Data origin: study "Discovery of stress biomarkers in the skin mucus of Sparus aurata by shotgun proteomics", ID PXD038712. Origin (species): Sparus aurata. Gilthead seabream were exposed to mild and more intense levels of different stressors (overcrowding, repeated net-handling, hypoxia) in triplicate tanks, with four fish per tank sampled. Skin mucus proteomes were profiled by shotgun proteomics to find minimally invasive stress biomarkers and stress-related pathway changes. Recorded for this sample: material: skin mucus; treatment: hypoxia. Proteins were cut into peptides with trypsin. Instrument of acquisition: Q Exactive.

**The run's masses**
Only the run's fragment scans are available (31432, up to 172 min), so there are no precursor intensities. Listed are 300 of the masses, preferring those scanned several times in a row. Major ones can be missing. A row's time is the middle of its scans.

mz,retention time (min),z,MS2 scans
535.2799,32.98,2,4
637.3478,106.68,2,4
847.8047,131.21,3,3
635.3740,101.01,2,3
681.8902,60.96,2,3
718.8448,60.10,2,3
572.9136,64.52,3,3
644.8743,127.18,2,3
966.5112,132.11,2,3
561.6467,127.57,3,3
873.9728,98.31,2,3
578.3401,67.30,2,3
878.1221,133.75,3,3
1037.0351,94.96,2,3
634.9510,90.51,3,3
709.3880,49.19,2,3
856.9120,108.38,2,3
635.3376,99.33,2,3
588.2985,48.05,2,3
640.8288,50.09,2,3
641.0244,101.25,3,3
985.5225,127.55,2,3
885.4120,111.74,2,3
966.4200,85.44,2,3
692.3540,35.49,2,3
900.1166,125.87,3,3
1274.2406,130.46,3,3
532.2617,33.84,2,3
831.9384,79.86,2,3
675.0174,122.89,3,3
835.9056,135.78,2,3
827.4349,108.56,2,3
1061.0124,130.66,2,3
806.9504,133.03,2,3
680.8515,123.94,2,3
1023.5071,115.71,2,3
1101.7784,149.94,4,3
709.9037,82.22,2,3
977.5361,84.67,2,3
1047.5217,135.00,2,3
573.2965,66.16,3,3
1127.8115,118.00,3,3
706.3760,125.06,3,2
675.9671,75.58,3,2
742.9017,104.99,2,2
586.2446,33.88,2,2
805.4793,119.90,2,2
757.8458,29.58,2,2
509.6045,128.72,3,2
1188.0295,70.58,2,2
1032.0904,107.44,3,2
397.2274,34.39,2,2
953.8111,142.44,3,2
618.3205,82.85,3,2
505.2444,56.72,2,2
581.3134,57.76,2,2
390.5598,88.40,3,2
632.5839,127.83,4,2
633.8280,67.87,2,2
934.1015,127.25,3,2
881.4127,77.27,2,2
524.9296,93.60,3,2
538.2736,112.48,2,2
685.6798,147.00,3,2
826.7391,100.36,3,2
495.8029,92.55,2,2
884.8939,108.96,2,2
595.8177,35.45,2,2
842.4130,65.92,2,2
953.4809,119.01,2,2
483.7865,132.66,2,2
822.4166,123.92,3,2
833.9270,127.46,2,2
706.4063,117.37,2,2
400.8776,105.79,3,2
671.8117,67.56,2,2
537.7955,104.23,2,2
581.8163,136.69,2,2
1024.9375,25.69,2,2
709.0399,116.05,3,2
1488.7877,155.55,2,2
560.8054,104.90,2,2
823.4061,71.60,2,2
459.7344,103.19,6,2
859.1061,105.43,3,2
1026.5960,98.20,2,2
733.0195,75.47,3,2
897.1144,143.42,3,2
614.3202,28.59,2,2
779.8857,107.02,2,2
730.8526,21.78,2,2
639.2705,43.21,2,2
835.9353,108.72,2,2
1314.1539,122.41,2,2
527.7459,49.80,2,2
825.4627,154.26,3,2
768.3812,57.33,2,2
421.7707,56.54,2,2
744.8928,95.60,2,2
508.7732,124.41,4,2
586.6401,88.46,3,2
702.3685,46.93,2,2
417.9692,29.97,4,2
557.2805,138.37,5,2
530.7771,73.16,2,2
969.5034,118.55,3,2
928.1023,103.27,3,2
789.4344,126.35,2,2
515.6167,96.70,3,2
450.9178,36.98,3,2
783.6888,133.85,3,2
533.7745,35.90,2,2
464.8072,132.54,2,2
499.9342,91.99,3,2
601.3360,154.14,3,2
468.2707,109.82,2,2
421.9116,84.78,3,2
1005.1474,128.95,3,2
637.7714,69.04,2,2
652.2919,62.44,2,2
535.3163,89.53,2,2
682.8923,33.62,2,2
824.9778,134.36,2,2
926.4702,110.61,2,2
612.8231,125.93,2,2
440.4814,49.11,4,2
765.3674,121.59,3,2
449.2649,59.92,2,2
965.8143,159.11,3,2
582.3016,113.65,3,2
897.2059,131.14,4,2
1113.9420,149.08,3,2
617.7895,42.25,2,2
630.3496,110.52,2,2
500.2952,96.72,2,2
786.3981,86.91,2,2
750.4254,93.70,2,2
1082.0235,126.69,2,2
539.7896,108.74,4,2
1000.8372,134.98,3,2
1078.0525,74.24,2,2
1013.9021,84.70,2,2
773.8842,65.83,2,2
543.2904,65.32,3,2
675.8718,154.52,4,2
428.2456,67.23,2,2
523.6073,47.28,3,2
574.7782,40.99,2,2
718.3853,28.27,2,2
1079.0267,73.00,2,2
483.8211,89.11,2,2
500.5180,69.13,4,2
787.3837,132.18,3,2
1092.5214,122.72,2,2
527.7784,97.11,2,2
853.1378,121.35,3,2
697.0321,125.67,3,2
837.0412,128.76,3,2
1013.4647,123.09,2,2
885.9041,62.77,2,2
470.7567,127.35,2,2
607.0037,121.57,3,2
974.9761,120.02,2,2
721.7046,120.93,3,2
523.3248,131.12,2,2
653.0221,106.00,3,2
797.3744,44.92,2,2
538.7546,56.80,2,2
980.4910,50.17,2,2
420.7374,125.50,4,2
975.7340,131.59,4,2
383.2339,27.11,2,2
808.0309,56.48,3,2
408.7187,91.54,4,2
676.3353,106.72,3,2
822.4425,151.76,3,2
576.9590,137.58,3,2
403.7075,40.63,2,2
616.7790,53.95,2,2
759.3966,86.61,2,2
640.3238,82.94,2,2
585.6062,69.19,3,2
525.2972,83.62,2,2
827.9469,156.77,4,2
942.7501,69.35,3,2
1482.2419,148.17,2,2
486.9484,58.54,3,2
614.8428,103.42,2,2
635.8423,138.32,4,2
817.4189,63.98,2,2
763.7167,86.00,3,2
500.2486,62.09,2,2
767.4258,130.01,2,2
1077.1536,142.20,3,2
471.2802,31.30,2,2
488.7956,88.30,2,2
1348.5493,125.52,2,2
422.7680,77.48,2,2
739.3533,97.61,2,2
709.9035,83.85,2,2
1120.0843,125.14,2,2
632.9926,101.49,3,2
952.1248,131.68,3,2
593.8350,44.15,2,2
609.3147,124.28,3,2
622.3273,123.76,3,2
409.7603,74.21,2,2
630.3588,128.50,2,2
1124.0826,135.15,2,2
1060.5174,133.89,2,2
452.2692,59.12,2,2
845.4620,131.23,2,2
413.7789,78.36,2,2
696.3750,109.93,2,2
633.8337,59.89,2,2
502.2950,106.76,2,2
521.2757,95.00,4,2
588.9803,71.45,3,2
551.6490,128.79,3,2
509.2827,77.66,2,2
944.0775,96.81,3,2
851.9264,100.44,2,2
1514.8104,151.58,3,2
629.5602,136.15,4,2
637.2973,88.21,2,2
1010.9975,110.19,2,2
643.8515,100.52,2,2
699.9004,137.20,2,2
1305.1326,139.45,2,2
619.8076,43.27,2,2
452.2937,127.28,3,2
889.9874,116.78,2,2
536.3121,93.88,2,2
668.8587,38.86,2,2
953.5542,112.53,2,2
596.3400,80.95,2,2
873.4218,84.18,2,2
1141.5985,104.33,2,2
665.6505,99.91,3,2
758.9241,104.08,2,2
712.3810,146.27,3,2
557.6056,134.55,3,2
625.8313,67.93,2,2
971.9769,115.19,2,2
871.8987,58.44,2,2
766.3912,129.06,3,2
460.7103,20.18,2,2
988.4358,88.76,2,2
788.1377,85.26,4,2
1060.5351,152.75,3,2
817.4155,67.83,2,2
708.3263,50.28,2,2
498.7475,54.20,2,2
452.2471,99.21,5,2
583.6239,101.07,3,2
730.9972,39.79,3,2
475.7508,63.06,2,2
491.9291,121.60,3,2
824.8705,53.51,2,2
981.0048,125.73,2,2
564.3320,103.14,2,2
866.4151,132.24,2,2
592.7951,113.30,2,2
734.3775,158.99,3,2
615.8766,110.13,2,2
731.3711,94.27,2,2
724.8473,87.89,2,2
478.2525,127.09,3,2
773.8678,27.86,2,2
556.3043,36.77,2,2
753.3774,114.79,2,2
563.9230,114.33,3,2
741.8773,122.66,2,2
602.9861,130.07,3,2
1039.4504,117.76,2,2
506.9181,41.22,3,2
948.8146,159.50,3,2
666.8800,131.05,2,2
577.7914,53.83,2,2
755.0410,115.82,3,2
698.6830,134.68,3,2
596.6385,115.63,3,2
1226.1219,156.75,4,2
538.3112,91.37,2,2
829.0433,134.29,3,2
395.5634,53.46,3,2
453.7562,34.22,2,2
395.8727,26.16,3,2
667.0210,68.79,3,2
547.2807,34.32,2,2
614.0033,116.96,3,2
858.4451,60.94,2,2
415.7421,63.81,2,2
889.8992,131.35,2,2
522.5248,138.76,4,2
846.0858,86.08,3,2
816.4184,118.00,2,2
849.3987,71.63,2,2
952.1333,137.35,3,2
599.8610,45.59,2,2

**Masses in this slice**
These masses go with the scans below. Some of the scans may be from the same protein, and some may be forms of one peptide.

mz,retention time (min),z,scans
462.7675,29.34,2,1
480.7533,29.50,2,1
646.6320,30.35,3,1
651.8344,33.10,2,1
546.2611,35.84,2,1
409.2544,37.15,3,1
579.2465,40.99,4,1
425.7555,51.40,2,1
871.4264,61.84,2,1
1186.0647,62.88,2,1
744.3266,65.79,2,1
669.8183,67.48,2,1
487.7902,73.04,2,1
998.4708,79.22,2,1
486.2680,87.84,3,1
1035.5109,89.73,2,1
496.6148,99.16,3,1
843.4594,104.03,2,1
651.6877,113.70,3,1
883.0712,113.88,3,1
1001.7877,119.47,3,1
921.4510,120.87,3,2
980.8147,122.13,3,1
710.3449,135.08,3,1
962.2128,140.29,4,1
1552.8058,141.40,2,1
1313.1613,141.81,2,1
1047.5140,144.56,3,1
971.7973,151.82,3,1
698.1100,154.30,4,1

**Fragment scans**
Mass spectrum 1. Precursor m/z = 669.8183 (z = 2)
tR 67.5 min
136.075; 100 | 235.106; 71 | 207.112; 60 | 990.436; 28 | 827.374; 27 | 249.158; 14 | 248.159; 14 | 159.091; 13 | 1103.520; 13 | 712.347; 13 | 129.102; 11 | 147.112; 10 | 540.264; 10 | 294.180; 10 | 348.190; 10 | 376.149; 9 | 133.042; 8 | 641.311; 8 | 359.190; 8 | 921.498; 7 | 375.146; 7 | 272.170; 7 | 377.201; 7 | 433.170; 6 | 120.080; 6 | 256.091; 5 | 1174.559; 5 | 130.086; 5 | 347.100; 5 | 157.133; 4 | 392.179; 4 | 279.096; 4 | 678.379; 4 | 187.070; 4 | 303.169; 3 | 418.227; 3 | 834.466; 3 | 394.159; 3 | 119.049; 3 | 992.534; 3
Candidates: {"ADC(+57.02)ASGVFLAAEK": 0.90}
Annotation:
120.080: imm F
129.102: y(1)-H2O
130.086: y(1)-NH3
133.042: imm C(cam)
147.112: y(1)
187.070: b(2)
347.100: b(3)
418.227: y(4)
678.379: y(6)
834.466: y(8)
921.498: y(9)
992.534: y(10)
Likely interfering peptide: YALYDATYETK (2+), giving b(2) 235.106, y(2) 248.159, b(3) 348.190, y(3) 377.201, y(4) 540.264, y(5) 641.311, y(6) 712.347, y(7) 827.374, y(8) 990.436, y(9) 1103.520, y(10) 1174.559

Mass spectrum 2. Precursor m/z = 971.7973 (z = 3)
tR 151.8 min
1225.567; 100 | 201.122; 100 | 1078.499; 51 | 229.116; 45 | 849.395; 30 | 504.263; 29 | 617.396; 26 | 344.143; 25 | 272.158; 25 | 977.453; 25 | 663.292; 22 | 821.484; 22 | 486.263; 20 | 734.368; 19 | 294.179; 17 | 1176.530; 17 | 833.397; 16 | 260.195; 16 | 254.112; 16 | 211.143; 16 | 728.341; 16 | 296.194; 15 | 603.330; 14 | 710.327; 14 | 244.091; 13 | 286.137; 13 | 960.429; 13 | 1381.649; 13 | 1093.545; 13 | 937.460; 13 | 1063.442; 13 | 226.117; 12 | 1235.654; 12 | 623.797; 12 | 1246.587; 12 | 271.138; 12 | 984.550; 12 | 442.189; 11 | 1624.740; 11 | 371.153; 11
Candidates: {"DLDPSSLYDGLIENGVFTQDMVDEIK": 0.99}
Annotation:
201.122: a(2)
229.116: b(2)
244.091: internal EN
260.195: y(2)
271.138: internal NGV
286.137: internal DGL
344.143: b(3)
504.263: y(4)
603.330: y(5)
663.292: internal PSSLYD
710.327: b(7)-H2O
728.341: b(7)
734.368: y(6)
849.395: y(7)
960.429: y(8)-NH3
977.453: y(8)
1063.442: b(10)
1078.499: y(9)
1176.530: b(11)
1225.567: y(10)
1381.649: y(12)
1624.740: y(14)
Likely interfering peptide: SLAISAGVPVVPGTDAPIASLHEAQAFAETYGFPIIFK (4+), giving b(3) 272.158, y(2) 294.179, y(5) 617.396, y(7) 821.484, y(8) 984.550

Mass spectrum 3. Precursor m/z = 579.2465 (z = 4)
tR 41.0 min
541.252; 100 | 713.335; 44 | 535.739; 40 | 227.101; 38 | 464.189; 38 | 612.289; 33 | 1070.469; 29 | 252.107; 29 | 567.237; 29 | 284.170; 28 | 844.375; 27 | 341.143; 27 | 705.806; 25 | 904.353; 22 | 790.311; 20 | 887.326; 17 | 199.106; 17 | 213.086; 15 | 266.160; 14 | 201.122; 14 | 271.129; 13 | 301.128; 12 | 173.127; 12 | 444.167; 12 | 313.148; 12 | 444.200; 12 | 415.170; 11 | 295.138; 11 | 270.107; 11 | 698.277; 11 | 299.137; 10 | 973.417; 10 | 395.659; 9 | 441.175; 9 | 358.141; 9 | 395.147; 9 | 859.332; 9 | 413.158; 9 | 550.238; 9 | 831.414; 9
Candidates: {"YYHNPDNPN(+0.98)GAPEMTAPC(+57.02)HK": 0.90}
Annotation:
199.106: internal PE-CO
213.086: internal PD
227.101: internal PE
252.107: internal HN
266.160: y(2)-H2O
270.107: internal PN(+0.98)G
271.129: y(4)++
284.170: y(2)
299.137: a(2)
301.128: internal YH
341.143: internal PN(+0.98)GA
358.141: internal PEM
395.147: internal PC(+57.02)H
395.659: b(6)++
415.170: internal YHN
444.167: b(7)-NH3++
444.200: y(3)
464.189: b(3)
535.739: y(9)++
541.252: y(4)
567.237: internal PN(+0.98)GAPE
612.289: y(5)
705.806: y(13)++
713.335: y(6)
790.311: b(6)
844.375: y(7)
887.326: b(7)-NH3
904.353: b(7)
973.417: y(8)
1070.469: y(9)

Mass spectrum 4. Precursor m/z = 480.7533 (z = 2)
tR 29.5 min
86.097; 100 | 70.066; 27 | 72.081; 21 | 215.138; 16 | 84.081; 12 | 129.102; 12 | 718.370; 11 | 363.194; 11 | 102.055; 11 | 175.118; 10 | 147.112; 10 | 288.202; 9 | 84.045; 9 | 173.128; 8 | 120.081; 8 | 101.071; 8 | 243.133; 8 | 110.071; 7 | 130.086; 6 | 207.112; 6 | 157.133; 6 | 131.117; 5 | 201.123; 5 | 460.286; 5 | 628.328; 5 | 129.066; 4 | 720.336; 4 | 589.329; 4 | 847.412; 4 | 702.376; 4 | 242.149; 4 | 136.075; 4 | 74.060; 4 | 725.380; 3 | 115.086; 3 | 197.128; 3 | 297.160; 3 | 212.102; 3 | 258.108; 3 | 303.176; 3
Candidates: {"LEEETALR": 0.99}
Annotation:
74.060: imm T
84.045: imm E-H2O
86.097: imm L/I
102.055: imm E
175.118: y(1)
215.138: a(2)
243.133: b(2)
288.202: y(2)
460.286: y(4)
589.329: y(5)
718.370: y(6)
847.412: y(7)

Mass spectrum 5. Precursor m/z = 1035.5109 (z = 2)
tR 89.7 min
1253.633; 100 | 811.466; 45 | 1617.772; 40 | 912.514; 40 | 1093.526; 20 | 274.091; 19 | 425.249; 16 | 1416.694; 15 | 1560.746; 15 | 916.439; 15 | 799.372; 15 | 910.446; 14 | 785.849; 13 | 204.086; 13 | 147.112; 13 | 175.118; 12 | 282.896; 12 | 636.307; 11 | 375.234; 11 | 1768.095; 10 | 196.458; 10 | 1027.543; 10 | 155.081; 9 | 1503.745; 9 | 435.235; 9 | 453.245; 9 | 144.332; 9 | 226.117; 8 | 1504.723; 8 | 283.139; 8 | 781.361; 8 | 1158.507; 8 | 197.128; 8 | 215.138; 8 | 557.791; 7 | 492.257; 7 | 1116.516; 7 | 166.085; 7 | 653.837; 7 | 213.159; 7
Candidates: {"GPAGGLGGSYPEDTPPIETVR": 0.99}
Annotation:
155.081: b(2)
175.118: y(1)
226.117: b(3)
283.139: b(4)
375.234: y(3)
425.249: a(6)
435.235: b(6)-H2O
453.245: b(6)
492.257: b(7)-H2O
636.307: b(9)-H2O
799.372: b(10)-H2O
811.466: y(7)
912.514: y(8)
1027.543: y(9)
1158.507: b(13)
1253.633: y(11)
1416.694: y(12)
1560.746: y(14)
1617.772: y(15)

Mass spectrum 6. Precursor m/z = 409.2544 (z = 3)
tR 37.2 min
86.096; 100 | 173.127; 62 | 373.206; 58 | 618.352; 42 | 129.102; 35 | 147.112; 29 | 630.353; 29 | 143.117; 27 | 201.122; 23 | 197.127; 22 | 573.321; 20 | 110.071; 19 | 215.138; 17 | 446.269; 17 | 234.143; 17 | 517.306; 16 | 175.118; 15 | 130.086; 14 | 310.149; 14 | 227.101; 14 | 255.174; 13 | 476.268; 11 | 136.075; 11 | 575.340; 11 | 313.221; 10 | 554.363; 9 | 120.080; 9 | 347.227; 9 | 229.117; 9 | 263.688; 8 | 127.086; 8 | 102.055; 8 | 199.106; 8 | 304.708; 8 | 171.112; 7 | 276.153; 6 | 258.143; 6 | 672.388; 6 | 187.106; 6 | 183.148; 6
Candidates: {"KKPSLVSLPEK": 0.99}
Annotation:
86.096: imm L/I
102.055: imm E
129.102: b(2)++
130.086: y(1)-NH3
147.112: y(1)
187.106: y(3)++
258.143: y(2)-H2O
276.153: y(2)
373.206: y(3)
554.363: b(5)
573.321: y(5)
672.388: y(6)

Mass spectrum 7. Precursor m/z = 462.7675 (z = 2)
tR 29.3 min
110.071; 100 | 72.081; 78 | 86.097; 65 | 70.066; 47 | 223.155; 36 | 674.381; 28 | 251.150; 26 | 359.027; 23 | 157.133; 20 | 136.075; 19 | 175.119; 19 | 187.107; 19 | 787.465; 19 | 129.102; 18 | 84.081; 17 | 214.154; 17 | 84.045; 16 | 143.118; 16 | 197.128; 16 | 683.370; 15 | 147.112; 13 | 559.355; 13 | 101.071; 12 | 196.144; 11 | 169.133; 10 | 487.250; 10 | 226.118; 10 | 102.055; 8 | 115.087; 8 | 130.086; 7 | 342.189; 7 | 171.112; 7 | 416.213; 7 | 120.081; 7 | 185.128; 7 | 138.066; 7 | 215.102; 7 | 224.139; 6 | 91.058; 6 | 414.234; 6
Candidates: {"HLDTVALR": 0.99}
Annotation:
72.081: imm V
86.097: imm L/I
110.071: imm H
143.118: internal VA-CO
157.133: internal AL-CO
171.112: internal VA
175.119: y(1)
185.128: internal AL
223.155: a(2)
251.150: b(2)
559.355: y(5)
674.381: y(6)
787.465: y(7)

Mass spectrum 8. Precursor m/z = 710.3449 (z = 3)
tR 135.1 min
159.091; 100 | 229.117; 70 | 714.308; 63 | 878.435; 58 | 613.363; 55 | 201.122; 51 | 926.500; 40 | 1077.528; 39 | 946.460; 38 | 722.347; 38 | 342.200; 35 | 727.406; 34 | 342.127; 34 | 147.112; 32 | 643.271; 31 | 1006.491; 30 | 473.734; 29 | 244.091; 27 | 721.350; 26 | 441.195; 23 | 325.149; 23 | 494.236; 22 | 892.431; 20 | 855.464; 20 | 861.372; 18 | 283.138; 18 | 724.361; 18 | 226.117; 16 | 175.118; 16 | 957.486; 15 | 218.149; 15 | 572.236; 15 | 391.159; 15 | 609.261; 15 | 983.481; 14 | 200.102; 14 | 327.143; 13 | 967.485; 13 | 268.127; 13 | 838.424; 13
Candidates: {"DPEVMAAFQDVAQNPANIAK": 0.90}
Annotation:
147.112: y(1)
201.122: y(2)-NH3
218.149: y(2)
283.138: internal NPA
342.127: b(3)
391.159: internal FQD
441.195: b(4)
572.236: b(5)
613.363: y(6)
643.271: b(6)
714.308: b(7)
727.406: y(7)
855.464: y(8)
861.372: b(8)
926.500: y(9)
Likely interfering peptide: DLLAQGVLDSMTR (2+), giving y(1) 175.118, b(2) 229.117, b(3) 342.200, y(4) 494.236, y(5) 609.261, y(6) 722.347, y(8) 878.435, y(9) 1006.491, y(10) 1077.528

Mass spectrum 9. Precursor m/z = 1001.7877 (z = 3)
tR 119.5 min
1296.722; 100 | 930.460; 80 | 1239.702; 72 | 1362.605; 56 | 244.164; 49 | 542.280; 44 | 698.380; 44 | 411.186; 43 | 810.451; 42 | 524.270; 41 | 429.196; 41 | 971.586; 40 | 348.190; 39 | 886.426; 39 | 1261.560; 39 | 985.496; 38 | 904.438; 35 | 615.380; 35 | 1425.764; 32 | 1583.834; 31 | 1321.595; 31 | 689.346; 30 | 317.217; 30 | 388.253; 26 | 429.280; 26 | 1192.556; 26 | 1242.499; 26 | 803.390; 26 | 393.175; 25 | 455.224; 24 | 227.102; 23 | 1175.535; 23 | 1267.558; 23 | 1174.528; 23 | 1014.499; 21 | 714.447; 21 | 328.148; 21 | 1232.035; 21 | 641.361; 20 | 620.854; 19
Candidates: {"MDASPC(+57.02)GHC(+57.02)LIINNVEFDPQSELSNR": 0.60}
Annotation:
930.460: y(8)
985.496: y(17)-H2O++
1174.528: y(10)-H2O
1175.535: y(10)-NH3
1192.556: y(10)
1242.499: b(11)
1321.595: y(11)

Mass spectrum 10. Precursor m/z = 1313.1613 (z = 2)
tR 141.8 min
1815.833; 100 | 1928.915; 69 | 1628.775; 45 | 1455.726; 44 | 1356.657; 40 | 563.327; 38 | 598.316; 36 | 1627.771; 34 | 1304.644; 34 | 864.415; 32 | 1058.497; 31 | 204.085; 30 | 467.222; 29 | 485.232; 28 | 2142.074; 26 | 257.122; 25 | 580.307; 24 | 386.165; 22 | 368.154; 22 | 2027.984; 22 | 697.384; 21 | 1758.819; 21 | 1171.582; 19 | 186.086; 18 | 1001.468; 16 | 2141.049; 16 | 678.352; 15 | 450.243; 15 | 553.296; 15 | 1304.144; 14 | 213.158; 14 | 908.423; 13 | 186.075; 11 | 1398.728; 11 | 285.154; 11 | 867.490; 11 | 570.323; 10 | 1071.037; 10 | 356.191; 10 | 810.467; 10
Candidates: {"EAGQVLVLGMGDVGQLGHGEDIFQR": 0.99}
Annotation:
186.086: internal GQ
213.158: internal VL
257.122: internal AGQ
285.154: internal GQV
356.191: internal AGQV
368.154: b(4)-H2O
386.165: b(4)
450.243: y(3)
467.222: b(5)-H2O
485.232: b(5)
563.327: y(4)
570.323: a(6)
580.307: b(6)-H2O
598.316: b(6)
678.352: y(5)
697.384: b(7)
810.467: b(8)
864.415: y(7)
867.490: b(9)
908.423: y(17)++
1001.468: y(8)
1058.497: y(9)
1071.037: y(20)++
1171.582: y(10)
1304.144: parent-H2O++
1304.644: parent-NH3++
1356.657: y(12)
1455.726: y(13)
1627.771: y(15)
1628.775: y(15) M+1
1758.819: y(16)
1815.833: y(17)
1928.915: y(18)
2027.984: y(19)
2141.049: y(20)

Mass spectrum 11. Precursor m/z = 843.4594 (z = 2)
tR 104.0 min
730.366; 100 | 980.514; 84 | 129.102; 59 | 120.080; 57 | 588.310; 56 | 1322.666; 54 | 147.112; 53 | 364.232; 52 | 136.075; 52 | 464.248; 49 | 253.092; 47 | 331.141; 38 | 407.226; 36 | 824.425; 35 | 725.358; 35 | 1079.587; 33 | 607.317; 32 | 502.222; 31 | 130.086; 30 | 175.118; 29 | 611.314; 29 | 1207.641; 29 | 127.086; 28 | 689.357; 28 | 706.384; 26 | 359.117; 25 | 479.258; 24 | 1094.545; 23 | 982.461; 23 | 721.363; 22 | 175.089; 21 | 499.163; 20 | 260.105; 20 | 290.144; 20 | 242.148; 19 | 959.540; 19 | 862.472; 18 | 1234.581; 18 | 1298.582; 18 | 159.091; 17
Candidates: {"LLHDQVGVVNFGPYK": 0.90}
Annotation:
120.080: imm F
129.102: y(1)-H2O
130.086: y(1)-NH3
136.075: imm Y
147.112: y(1)
253.092: internal HD
364.232: b(3)
407.226: y(3)
464.248: y(4)
479.258: b(4)
607.317: b(5)
611.314: y(5)
689.357: b(6)-NH3
706.384: b(6)
721.363: y(13)-H2O++
725.358: y(6)
730.366: y(13)++
824.425: y(7)
862.472: b(8)
980.514: y(9)
1079.587: y(10)
1207.641: y(11)
1322.666: y(12)

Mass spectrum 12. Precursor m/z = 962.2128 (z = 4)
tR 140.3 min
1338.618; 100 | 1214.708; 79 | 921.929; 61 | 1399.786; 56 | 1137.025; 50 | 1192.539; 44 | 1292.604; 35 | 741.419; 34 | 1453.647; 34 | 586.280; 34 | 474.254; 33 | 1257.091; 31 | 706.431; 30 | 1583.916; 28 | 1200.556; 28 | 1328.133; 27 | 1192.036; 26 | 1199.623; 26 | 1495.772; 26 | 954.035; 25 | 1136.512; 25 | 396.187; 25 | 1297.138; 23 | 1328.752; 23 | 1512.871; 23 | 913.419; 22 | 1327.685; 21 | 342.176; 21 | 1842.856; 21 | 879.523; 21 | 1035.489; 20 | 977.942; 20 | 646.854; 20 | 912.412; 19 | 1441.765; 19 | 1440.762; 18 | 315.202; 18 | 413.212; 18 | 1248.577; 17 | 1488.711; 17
Candidates: {"TDISDSLSTSALAALQSDVQPVGHDYVEEVRNDEGK": 0.60}
Annotation:
913.419: y(16)-NH3++
921.929: y(16)++
1035.489: y(18)++
1136.512: y(20)++
1192.036: y(21)-NH3++
1192.539: y(21)-NH3++ M+1
1200.556: y(21)++
1248.577: y(22)-NH3++
1257.091: y(22)++
1292.604: y(23)++
1328.133: y(24)++
1842.856: y(16)

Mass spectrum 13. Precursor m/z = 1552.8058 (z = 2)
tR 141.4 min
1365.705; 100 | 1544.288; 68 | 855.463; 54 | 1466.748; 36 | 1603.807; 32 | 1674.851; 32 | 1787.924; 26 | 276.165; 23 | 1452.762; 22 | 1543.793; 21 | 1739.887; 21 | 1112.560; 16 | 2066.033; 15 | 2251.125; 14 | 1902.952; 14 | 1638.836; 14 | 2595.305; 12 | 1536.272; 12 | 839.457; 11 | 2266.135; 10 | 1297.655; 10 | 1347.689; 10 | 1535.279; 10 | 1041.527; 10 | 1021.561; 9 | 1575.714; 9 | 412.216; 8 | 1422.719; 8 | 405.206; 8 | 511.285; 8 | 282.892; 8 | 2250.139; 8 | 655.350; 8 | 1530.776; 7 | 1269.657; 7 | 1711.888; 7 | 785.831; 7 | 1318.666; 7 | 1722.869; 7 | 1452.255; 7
Candidates: {"NSPLVSQLSLYDIAHTPGVAADLSHIETR": 0.99}
Annotation:
276.165: y(2)
405.206: y(3)
412.216: b(4)
511.285: b(5)
655.350: y(5)
839.457: b(8)
855.463: y(7)
1021.561: b(10)-H2O
1041.527: y(9)
1112.560: y(10)
1297.655: y(24)++
1347.689: y(13)-H2O
1365.705: y(13)
1452.255: y(27)++
1466.748: y(14)
1543.793: parent-H2O++
1544.288: parent-NH3++
1603.807: y(15)
1638.836: b(15)
1674.851: y(16)
1711.888: a(16)
1722.869: b(16)-NH3
1739.887: b(16)
1787.924: y(17)
1902.952: y(18)
2066.033: y(19)
2250.139: b(22)
2251.125: b(22) M+1
2266.135: y(21)

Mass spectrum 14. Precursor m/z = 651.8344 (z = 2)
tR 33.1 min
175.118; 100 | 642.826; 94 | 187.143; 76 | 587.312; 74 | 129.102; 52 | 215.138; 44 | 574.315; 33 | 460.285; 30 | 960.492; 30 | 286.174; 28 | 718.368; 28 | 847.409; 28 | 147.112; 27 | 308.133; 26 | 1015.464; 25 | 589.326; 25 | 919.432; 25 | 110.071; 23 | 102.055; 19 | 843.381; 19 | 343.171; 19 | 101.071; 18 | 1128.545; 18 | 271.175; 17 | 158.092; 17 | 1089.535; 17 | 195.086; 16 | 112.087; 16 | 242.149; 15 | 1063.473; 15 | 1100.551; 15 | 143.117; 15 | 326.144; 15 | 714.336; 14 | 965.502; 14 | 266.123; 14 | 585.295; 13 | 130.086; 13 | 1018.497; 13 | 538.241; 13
Against scan 4, this peptide measures about 342.16 Da heavier. The peaks in common include scan 4's y(1), y(4), y(5), y(6) and y(7). Shifted by that mass: scan 4's b(2) to 585.295 (b(5) here).
Candidates: {"EGRLEEETALR": 0.99}
Annotation:
102.055: a(1)
112.087: imm R-NH3
158.092: y(1)-NH3
175.118: y(1)
271.175: y(2)-NH3
286.174: internal TAL
326.144: b(3)-NH3
343.171: b(3)
460.285: y(4)
585.295: b(5)
587.312: y(10)++
589.326: y(5)
642.826: parent-H2O++
714.336: b(6)
718.368: y(6)
843.381: b(7)
847.409: y(7)
960.492: y(8)
1015.464: b(9)
1100.551: a(10)
1128.545: b(10)

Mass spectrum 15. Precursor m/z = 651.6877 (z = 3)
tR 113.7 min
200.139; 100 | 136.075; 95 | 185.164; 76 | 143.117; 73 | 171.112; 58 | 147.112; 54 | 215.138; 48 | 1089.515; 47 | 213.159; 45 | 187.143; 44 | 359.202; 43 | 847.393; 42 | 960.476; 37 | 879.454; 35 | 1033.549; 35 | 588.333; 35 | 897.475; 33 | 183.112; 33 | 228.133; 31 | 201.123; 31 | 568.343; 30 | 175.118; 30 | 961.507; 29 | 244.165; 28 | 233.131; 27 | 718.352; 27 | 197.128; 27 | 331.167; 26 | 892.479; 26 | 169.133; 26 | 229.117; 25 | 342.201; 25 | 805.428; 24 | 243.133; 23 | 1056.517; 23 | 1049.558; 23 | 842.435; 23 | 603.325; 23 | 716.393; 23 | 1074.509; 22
Candidates: {"VAAQVGHAAVGLYQALQEK": 0.90}
Annotation:
136.075: imm Y
143.117: a(2)
147.112: y(1)
171.112: b(2)
228.133: internal AVG
588.333: y(5)
716.393: y(6)
805.428: b(9)
879.454: y(7)
1049.558: y(9)

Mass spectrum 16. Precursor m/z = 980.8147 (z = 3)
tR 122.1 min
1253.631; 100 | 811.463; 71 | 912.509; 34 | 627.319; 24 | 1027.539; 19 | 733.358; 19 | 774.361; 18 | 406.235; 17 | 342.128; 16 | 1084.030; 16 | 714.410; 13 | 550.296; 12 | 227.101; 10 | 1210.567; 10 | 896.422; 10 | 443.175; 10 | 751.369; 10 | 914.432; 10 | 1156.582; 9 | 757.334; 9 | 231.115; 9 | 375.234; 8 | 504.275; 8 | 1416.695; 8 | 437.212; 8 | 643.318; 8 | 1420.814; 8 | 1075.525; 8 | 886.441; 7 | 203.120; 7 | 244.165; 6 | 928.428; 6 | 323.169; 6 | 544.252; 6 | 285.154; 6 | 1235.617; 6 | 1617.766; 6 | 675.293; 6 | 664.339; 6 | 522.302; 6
Relative to scan 5, this peptide measures about 870.42 Da heavier. Recurring here: that scan's y(3), y(7), y(8), y(9), y(11), y(12) and y(15).
Candidates: {"MVVGQAGMPGPAGGLGGSYPEDTPPIETVR": 0.99}
Annotation:
203.120: a(2)
227.101: internal PE
231.115: b(2)
285.154: internal VGQ
323.169: internal PGPA
342.128: internal PED
375.234: y(3)
406.235: y(7)++
437.212: internal PGPAGG
443.175: internal PEDT
504.275: y(4)
627.319: y(11)++
643.318: b(7)
714.410: y(6)
757.334: b(8)-NH3
774.361: b(8)
811.463: y(7)
912.509: y(8)
914.432: y(18)-NH3++
928.428: b(10)
1027.539: y(9)
1075.525: y(22)-NH3++
1084.030: y(22)++
1156.582: y(10)
1210.567: b(14)
1235.617: y(11)-H2O
1253.631: y(11)
1416.695: y(12)
1617.766: y(15)

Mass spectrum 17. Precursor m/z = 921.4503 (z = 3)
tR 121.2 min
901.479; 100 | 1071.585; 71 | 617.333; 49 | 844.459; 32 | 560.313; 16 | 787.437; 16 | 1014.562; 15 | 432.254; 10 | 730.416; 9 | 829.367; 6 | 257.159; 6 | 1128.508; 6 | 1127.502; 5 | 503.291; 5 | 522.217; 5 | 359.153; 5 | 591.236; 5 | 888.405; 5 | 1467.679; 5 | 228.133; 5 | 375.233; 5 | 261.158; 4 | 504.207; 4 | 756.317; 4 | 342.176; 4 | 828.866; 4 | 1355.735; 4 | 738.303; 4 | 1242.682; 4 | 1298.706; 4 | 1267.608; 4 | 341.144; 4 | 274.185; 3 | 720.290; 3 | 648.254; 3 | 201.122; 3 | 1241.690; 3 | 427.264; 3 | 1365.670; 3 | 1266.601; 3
Candidates: not identified

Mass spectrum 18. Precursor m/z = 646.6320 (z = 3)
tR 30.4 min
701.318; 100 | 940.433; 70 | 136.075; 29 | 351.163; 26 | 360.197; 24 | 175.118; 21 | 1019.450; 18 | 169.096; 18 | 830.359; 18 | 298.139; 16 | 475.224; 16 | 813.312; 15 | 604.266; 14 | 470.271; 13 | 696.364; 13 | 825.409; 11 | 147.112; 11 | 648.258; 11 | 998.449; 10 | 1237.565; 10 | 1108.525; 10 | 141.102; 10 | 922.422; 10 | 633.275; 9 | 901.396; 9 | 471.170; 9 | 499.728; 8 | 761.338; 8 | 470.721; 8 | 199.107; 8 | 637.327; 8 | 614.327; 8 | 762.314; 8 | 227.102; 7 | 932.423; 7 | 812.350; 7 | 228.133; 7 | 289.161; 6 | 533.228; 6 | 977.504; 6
Candidates: {"LREAPEEDPAEPEDAGGR": 0.99}
Annotation:
141.102: internal AP-CO
169.096: internal AP
175.118: y(1)
199.107: internal PE-CO
227.102: internal PE
289.161: y(3)
298.139: internal EAP
351.163: y(7)++
360.197: y(4)
470.271: b(4)
470.721: b(8)++
471.170: internal PEED
475.224: y(5)
499.728: y(10)++
604.266: y(6)
696.364: b(6)
701.318: y(7)
812.350: y(8)-H2O
825.409: b(7)
830.359: y(8)
901.396: y(9)
922.422: b(8)-H2O
940.433: b(8)
998.449: y(10)
1108.525: b(10)
1237.565: b(11)

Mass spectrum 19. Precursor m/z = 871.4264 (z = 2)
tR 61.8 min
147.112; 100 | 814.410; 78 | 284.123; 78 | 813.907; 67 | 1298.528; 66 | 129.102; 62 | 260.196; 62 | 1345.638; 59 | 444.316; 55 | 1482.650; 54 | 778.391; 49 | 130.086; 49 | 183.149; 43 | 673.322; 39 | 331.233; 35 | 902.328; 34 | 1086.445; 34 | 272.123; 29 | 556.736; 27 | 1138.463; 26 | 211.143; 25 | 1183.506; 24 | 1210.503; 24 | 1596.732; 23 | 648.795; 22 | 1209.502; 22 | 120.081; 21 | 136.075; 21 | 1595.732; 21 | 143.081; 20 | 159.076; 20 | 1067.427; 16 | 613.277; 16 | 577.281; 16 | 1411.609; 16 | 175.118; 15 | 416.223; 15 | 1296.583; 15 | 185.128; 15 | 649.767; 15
Candidates: {"DAPLPC(+57.02)DREEDIAIK": 0.99}
Annotation:
129.102: y(1)-H2O
130.086: y(1)-NH3
147.112: y(1)
159.076: a(2)
183.149: internal PL-CO
185.128: internal IA
211.143: internal PL
260.196: y(2)
284.123: b(3)
331.233: y(3)
444.316: y(4)
649.767: b(11)++
673.322: y(11)++
778.391: y(13)++
813.907: y(14)++
814.410: y(14)++ M+1
1183.506: b(10)
1298.528: b(11)
1345.638: y(11)
1411.609: b(12)
1482.650: b(13)
1595.732: b(14)
1596.732: b(14) M+1
Likely interfering peptide: AAEFLAAC(+57.02)ASGDTEEAK (2+), giving b(2) 143.081, b(3) 272.123, y(5) 577.281, y(10) 1067.427, y(11) 1138.463, y(12) 1209.502

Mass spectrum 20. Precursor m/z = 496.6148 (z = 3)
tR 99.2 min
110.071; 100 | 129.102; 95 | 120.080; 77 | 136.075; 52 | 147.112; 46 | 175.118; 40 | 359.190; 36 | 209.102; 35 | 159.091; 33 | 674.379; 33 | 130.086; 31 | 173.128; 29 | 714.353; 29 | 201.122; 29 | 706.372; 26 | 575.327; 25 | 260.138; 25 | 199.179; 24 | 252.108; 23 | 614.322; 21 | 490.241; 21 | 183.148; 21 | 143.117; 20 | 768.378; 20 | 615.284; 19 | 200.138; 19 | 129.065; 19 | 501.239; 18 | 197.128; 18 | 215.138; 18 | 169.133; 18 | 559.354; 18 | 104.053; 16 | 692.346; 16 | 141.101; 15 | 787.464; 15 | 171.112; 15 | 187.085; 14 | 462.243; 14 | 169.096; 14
Relative to scan 7, this peptide measures about 563.30 Da heavier. Recurring here: scan 7's y(1), y(5), y(6) and y(7).
Candidates: {"AHLLEHLDTVALR": 0.90}
Annotation:
110.071: imm H
175.118: y(1)
209.102: b(2)
559.354: y(5)
674.379: y(6)
787.464: y(7)

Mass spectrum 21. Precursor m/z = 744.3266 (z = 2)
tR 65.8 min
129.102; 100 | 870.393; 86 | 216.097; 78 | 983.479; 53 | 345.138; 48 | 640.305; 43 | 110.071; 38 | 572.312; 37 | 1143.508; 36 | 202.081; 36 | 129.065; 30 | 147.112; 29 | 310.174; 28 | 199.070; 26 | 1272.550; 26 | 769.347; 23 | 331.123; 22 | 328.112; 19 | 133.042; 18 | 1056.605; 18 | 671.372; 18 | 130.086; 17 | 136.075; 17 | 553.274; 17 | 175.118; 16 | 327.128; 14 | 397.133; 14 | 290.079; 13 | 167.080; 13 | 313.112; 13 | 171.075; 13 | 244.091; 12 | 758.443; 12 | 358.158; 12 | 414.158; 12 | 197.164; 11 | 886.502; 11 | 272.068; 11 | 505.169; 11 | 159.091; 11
Candidates: {"TNEC(+57.02)ITESGWYK": 0.99}
Annotation:
129.102: y(1)-H2O
130.086: y(1)-NH3
133.042: imm C(cam)
136.075: imm Y
147.112: y(1)
159.091: imm W
199.070: b(2)-NH3
216.097: b(2)
244.091: internal NE
272.068: internal EC(+57.02)-H2O
290.079: internal EC(+57.02)
310.174: y(2)
327.128: b(3)-H2O
328.112: b(3)-NH3
345.138: b(3)
505.169: b(4)
553.274: y(4)
640.305: y(5)
769.347: y(6)
870.393: y(7)
983.479: y(8)
1143.508: y(9)
1272.550: y(10)

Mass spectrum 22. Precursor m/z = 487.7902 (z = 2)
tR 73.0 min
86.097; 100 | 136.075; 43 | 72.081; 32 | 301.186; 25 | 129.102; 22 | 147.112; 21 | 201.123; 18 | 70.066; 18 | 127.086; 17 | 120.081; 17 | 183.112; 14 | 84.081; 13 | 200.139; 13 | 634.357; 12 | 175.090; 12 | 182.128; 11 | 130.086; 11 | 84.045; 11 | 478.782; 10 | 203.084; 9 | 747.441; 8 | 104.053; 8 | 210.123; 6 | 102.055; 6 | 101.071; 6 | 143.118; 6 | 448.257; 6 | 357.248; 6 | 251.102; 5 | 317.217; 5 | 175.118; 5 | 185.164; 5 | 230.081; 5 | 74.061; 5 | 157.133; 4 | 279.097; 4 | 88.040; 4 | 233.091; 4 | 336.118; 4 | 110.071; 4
Candidates: {"QVISVMGIK": 0.99}
Annotation:
72.081: imm V
84.045: imm Q-NH3
84.081: imm K-NH3
86.097: imm L/I
101.071: a(1)
104.053: imm M
129.102: y(1)-H2O
130.086: y(1)-NH3
147.112: y(1)
183.112: internal IS-H2O
200.139: a(2)
201.123: internal IS
210.123: b(2)-H2O
317.217: y(3)
448.257: y(4)
478.782: parent-H2O++
634.357: y(6)
747.441: y(7)

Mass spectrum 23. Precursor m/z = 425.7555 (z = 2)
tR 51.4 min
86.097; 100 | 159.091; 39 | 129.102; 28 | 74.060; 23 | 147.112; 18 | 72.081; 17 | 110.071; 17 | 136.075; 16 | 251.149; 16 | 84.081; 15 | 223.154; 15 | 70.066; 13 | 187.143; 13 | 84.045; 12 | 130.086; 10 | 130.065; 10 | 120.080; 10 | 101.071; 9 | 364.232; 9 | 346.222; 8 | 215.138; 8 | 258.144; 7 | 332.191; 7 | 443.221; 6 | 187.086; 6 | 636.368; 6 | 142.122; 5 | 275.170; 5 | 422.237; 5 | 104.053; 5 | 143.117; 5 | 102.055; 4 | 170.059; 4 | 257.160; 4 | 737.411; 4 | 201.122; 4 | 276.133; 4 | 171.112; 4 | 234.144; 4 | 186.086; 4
Candidates: {"ITTLFQK": 0.95}
Annotation:
74.060: imm T
84.045: imm Q-NH3
84.081: imm K-NH3
86.097: imm L/I
101.071: imm Q
120.080: imm F
129.102: y(1)-H2O
130.086: y(1)-NH3
147.112: y(1)
187.143: a(2)
215.138: b(2)
257.160: y(2)-H2O
258.144: y(2)-NH3
275.170: y(2)
422.237: y(3)
636.368: y(5)
737.411: y(6)

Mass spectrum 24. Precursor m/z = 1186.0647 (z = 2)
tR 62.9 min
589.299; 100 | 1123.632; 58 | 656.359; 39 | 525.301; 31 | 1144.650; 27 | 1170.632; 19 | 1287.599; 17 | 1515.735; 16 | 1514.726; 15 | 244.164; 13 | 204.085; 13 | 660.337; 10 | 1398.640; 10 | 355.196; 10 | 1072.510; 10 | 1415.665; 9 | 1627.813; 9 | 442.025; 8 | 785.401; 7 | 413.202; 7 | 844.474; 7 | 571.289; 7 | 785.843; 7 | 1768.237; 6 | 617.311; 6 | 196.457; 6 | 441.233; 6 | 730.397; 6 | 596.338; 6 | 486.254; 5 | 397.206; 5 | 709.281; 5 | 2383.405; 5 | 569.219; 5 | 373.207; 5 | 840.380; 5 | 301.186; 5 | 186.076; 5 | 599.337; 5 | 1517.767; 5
Candidates: {"SASNGPTEIVQTNGETEPSVEPK": 0.90}
Annotation:
244.164: y(2)
355.196: y(3)-H2O
373.207: y(3)
413.202: internal EPSV
441.233: internal PTEI
656.359: y(6)
785.401: y(7)
1072.510: y(10)
1287.599: y(12)
1398.640: y(13)-NH3
1415.665: y(13)
1514.726: y(14)
1515.735: y(14) M+1
1627.813: y(15)

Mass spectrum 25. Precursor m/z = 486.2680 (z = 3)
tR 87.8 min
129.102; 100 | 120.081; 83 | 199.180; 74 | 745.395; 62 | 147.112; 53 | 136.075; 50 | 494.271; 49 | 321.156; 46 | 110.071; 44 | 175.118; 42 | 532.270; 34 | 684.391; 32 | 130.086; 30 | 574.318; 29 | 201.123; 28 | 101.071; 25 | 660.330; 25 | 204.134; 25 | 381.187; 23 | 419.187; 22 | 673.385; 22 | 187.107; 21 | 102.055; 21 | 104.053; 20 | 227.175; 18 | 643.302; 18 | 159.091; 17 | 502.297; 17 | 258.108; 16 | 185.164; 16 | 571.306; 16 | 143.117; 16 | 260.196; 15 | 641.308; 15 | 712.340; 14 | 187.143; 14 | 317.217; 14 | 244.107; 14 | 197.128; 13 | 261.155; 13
Candidates: {"KLEAELLQIEDR": 0.90}
Annotation:
101.071: imm Q
102.055: imm E
175.118: y(1)
419.187: y(3)
532.270: y(4)
571.306: b(5)
643.302: y(5)-NH3
660.330: y(5)
684.391: b(6)

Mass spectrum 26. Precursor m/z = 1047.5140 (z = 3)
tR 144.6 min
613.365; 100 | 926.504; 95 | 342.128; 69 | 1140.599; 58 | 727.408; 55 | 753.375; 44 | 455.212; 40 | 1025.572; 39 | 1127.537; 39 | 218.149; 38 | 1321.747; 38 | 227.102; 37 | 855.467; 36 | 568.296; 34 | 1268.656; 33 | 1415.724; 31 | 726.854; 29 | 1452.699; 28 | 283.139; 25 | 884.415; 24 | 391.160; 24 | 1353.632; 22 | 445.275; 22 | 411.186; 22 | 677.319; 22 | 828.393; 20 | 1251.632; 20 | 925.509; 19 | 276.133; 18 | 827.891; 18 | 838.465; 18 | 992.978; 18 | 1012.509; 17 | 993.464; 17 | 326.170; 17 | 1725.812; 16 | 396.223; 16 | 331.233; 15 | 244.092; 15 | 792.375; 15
Against scan 8, this peptide measures about 1011.51 Da heavier. The peaks in common include scan 8's b(3), y(2), y(6), y(7), y(8) and y(9). Moved by the same mass: scan 8's b(4) to 1452.699 (b(13) here), b(7) to 1725.812 (b(16) here).
Candidates: {"DPELLNAMKDPEVMAAFQDVAQNPANIAK": 0.99}
Annotation:
218.149: y(2)
227.102: internal PE
244.092: internal QD
276.133: internal FQ
283.139: internal NPA
326.170: internal PEV
331.233: y(3)
342.128: b(3)
391.160: internal FQD
396.223: internal PANI
445.275: y(4)
455.212: b(4)
568.296: b(5)
613.365: y(6)
677.319: b(12)++
726.854: b(13)++
727.408: y(7)
753.375: b(7)
792.375: b(14)++
827.891: b(15)++
828.393: b(15)++ M+1
855.467: y(8)
884.415: b(8)
926.504: y(9)
1012.509: b(9)
1025.572: y(10)
1127.537: b(10)
1140.599: y(11)
1251.632: y(12)-NH3
1268.656: y(12)
1353.632: b(12)
1415.724: y(13)
1452.699: b(13)
1725.812: b(16)

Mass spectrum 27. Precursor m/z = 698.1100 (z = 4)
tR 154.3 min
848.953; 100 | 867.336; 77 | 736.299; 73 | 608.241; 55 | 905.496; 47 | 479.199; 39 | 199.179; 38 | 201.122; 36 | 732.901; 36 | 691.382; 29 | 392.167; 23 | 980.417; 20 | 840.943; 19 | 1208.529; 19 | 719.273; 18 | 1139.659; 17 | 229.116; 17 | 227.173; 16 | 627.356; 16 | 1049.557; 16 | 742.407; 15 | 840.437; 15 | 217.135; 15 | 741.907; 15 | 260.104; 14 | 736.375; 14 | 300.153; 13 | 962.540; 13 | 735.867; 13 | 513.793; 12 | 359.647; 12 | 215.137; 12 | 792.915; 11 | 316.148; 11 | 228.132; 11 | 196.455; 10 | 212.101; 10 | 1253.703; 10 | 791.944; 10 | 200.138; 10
Candidates: {"LIGQHLHGLGLNQTVDLLMQESGC(+57.02)R": 0.99}
Annotation:
199.179: a(2)
200.138: internal LN-CO
201.122: internal TV
227.173: b(2)
228.132: internal LN
229.116: internal DL
260.104: internal MQ
316.148: internal TVD
359.647: y(6)-H2O++
392.167: y(3)
479.199: y(4)
513.793: b(10)++
608.241: y(5)
627.356: b(12)++
691.382: b(13)++
719.273: y(6)-NH3
732.901: b(14)-H2O++
736.299: y(6)
741.907: b(14)++
742.407: b(14)++ M+1
840.437: b(16)-NH3++
840.943: b(16)-NH3++ M+1
848.953: b(16)++
867.336: y(7)
905.496: b(17)++
980.417: y(8)
1139.659: b(11)
1208.529: y(10)
1253.703: b(12)

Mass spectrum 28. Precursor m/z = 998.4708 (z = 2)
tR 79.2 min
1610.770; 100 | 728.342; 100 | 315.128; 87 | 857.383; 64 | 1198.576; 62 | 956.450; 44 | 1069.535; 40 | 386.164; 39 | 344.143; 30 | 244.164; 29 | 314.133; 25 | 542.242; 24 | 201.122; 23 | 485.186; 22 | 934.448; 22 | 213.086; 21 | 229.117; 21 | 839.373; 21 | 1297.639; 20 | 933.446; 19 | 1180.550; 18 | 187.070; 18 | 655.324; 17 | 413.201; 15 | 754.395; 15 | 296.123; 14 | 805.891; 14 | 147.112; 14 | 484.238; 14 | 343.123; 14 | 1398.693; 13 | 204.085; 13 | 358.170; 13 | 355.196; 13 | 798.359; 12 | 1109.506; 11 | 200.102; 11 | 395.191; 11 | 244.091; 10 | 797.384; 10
Candidates: {"ADQAPDTVELVEPEEEPK": 0.99}
Annotation:
147.112: y(1)
187.070: b(2)
200.102: internal QA
201.122: internal TV
213.086: internal PD
229.117: internal VE
244.091: internal DQ
244.164: y(2)
296.123: internal PDT-H2O
314.133: internal PDT
315.128: b(3)
355.196: y(3)-H2O
358.170: a(4)
386.164: b(4)
413.201: internal PDTV
484.238: y(4)-H2O
485.186: internal EPEE
542.242: internal PDTVE
655.324: internal PDTVEL
728.342: y(6)
798.359: b(8)
805.891: y(14)++
839.373: y(7)-H2O
857.383: y(7)
956.450: y(8)
1069.535: y(9)
1198.576: y(10)
1297.639: y(11)
1398.693: y(12)
1610.770: y(14)

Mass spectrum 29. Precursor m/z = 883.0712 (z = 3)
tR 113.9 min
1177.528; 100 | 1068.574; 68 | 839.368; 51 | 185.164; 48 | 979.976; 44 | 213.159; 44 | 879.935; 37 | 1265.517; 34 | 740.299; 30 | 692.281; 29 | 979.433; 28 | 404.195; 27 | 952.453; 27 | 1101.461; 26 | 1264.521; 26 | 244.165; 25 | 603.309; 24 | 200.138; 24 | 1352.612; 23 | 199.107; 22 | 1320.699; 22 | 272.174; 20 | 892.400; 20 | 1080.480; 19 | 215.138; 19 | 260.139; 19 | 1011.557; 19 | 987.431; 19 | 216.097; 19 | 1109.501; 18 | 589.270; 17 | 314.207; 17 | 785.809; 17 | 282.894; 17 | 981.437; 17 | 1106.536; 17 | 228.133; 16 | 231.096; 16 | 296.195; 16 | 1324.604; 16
Candidates: {"MGHGDEIVLADANFPTSSIC(+57.02)AC(+57.02)GPK": 0.90}
Annotation:
244.165: y(2)
589.270: y(11)++
692.281: y(6)
740.299: b(7)
839.368: b(8)
892.400: y(8)
952.453: b(9)
979.433: y(9)
1080.480: y(10)
1177.528: y(11)
1324.604: y(12)

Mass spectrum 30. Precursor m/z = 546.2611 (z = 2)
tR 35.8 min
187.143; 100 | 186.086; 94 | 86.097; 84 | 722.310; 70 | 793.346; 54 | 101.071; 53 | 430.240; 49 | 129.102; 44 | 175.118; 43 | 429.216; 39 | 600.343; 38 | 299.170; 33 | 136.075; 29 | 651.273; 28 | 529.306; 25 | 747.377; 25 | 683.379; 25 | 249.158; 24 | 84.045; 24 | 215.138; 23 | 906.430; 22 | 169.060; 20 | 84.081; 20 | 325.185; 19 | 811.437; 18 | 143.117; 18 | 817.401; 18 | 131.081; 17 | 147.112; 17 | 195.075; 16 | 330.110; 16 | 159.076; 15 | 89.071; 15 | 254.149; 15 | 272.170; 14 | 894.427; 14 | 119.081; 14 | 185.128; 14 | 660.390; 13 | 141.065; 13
Candidates: {"ANLAAMESER": 0.99}
Annotation:
84.045: imm E-H2O
86.097: imm L/I
169.060: b(2)-NH3
175.118: y(1)
186.086: b(2)
299.170: b(3)
651.273: y(5)
722.310: y(6)
793.346: y(7)
906.430: y(8)
Likely interfering peptide: TLQM(+15.99)AVSAPR (2+), giving b(2) 215.138, y(2) 272.170, y(4) 430.240, y(5) 529.306, y(6) 600.343, y(7) 747.377

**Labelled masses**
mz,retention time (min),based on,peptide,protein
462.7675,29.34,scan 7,HLDTVALR,Alpha-2-macroglobulin bait region domain-containing protein (A0A671UBV1)
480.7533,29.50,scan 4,LEEETALR,Serine/threonine-protein phosphatase (A0A671XG56)
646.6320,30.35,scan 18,LREAPEEDPAEPEDAGGR,si:ch73-173p19.1
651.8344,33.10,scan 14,EGRLEEETALR,Serine/threonine-protein phosphatase (A0A671XG56)
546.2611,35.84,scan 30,ANLAAMESER,ACSF2
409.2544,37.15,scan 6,KKPSLVSLPEK,RCC1
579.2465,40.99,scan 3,YYHNPDNPN(+0.98)GAPEMTAPC(+57.02)HK,Alpha-2-macroglobulin bait region domain-containing protein (A0A671UBV1)
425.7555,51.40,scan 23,ITTLFQK,Alpha-2-macroglobulin bait region domain-containing protein (A0A671UBV1)
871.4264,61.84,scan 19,DAPLPC(+57.02)DREEDIAIK,Alpha-2-macroglobulin bait region domain-containing protein (A0A671UBV1)
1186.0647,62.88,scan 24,SASNGPTEIVQTNGETEPSVEPK,AP1G1
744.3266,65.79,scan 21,TNEC(+57.02)ITESGWYK,ACSF2
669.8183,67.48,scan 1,ADC(+57.02)ASGVFLAAEK,AP1G1
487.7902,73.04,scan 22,QVISVMGIK,ACSF2
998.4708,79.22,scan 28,ADQAPDTVELVEPEEEPK,ADD1
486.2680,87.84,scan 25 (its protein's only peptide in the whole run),KLEAELLQIEDR,SMARCE1 (rests on one peptide)
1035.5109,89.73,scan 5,GPAGGLGGSYPEDTPPIETVR,Alpha-2-macroglobulin bait region domain-containing protein (A0A671UBV1)
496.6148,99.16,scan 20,AHLLEHLDTVALR,a variant or close relative of Alpha-2-macroglobulin bait region domain-containing protein (A0A671UBV1)
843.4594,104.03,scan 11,LLHDQVGVVNFGPYK,COPA
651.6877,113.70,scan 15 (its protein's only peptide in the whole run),VAAQVGHAAVGLYQALQEK,si:dkey-19e4.5 (rests on one peptide)
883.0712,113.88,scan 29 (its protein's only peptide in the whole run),MGHGDEIVLADANFPTSSIC(+57.02)AC(+57.02)GPK,FUOM (rests on one peptide)
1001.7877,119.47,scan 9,MDASPC(+57.02)GHC(+57.02)LIINNVEFDPQSELSNR (uncertain),"CASP9, if the peptide is right"
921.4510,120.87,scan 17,unknown,-
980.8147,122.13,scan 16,MVVGQAGMPGPAGGLGGSYPEDTPPIETVR,Alpha-2-macroglobulin bait region domain-containing protein (A0A671UBV1)
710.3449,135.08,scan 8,DPEVMAAFQDVAQNPANIAK,st13
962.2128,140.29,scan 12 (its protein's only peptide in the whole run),TDISDSLSTSALAALQSDVQPVGHDYVEEVRNDEGK (uncertain),"ZFR, if the peptide is right (rests on one peptide)"
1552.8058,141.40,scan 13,NSPLVSQLSLYDIAHTPGVAADLSHIETR,MDH2
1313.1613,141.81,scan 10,EAGQVLVLGMGDVGQLGHGEDIFQR,RCC1
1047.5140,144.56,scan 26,DPELLNAMKDPEVMAAFQDVAQNPANIAK,st13
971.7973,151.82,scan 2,DLDPSSLYDGLIENGVFTQDMVDEIK,CASP9
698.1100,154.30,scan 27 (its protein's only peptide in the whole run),LIGQHLHGLGLNQTVDLLMQESGC(+57.02)R,WDR26 (rests on one peptide)

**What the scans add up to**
- Scans 1 and 24: 2 peptides of AP-1 complex subunit gamma (AP1G1, A0A671XXD9). These scans cover residues 401-413 and 592-614 of its 822 residues.
- Scans 3, 5, 7, 16, 19, 20 and 23: 7 peptides of Alpha-2-macroglobulin bait region domain-containing protein (LOC115568978, A0A671UBV1) or of its close relatives.
- Scans 4 and 14: 2 peptides of Serine/threonine-protein phosphatase (LOC115592682, A0A671XG56). These scans cover residues 56-66 of its 520 residues.
- Scans 6 and 10: 2 peptides of Regulator of chromosome condensation 1 (RCC1, A0A671W5U6). These scans cover residues 35-70 of its 424 residues.
- Scans 8 and 26: 2 peptides of ST13 Hsp70 interacting protein (st13, A0A671VZB6). These scans cover residues 314-342 of its 366 residues.
- Scans 21, 22 and 30: 3 peptides of Medium-chain acyl-CoA ligase ACSF2, mitochondrial (ACSF2, A0A671YHJ5). These scans cover residues 334-343, 388-396 and 473-484 of its 613 residues.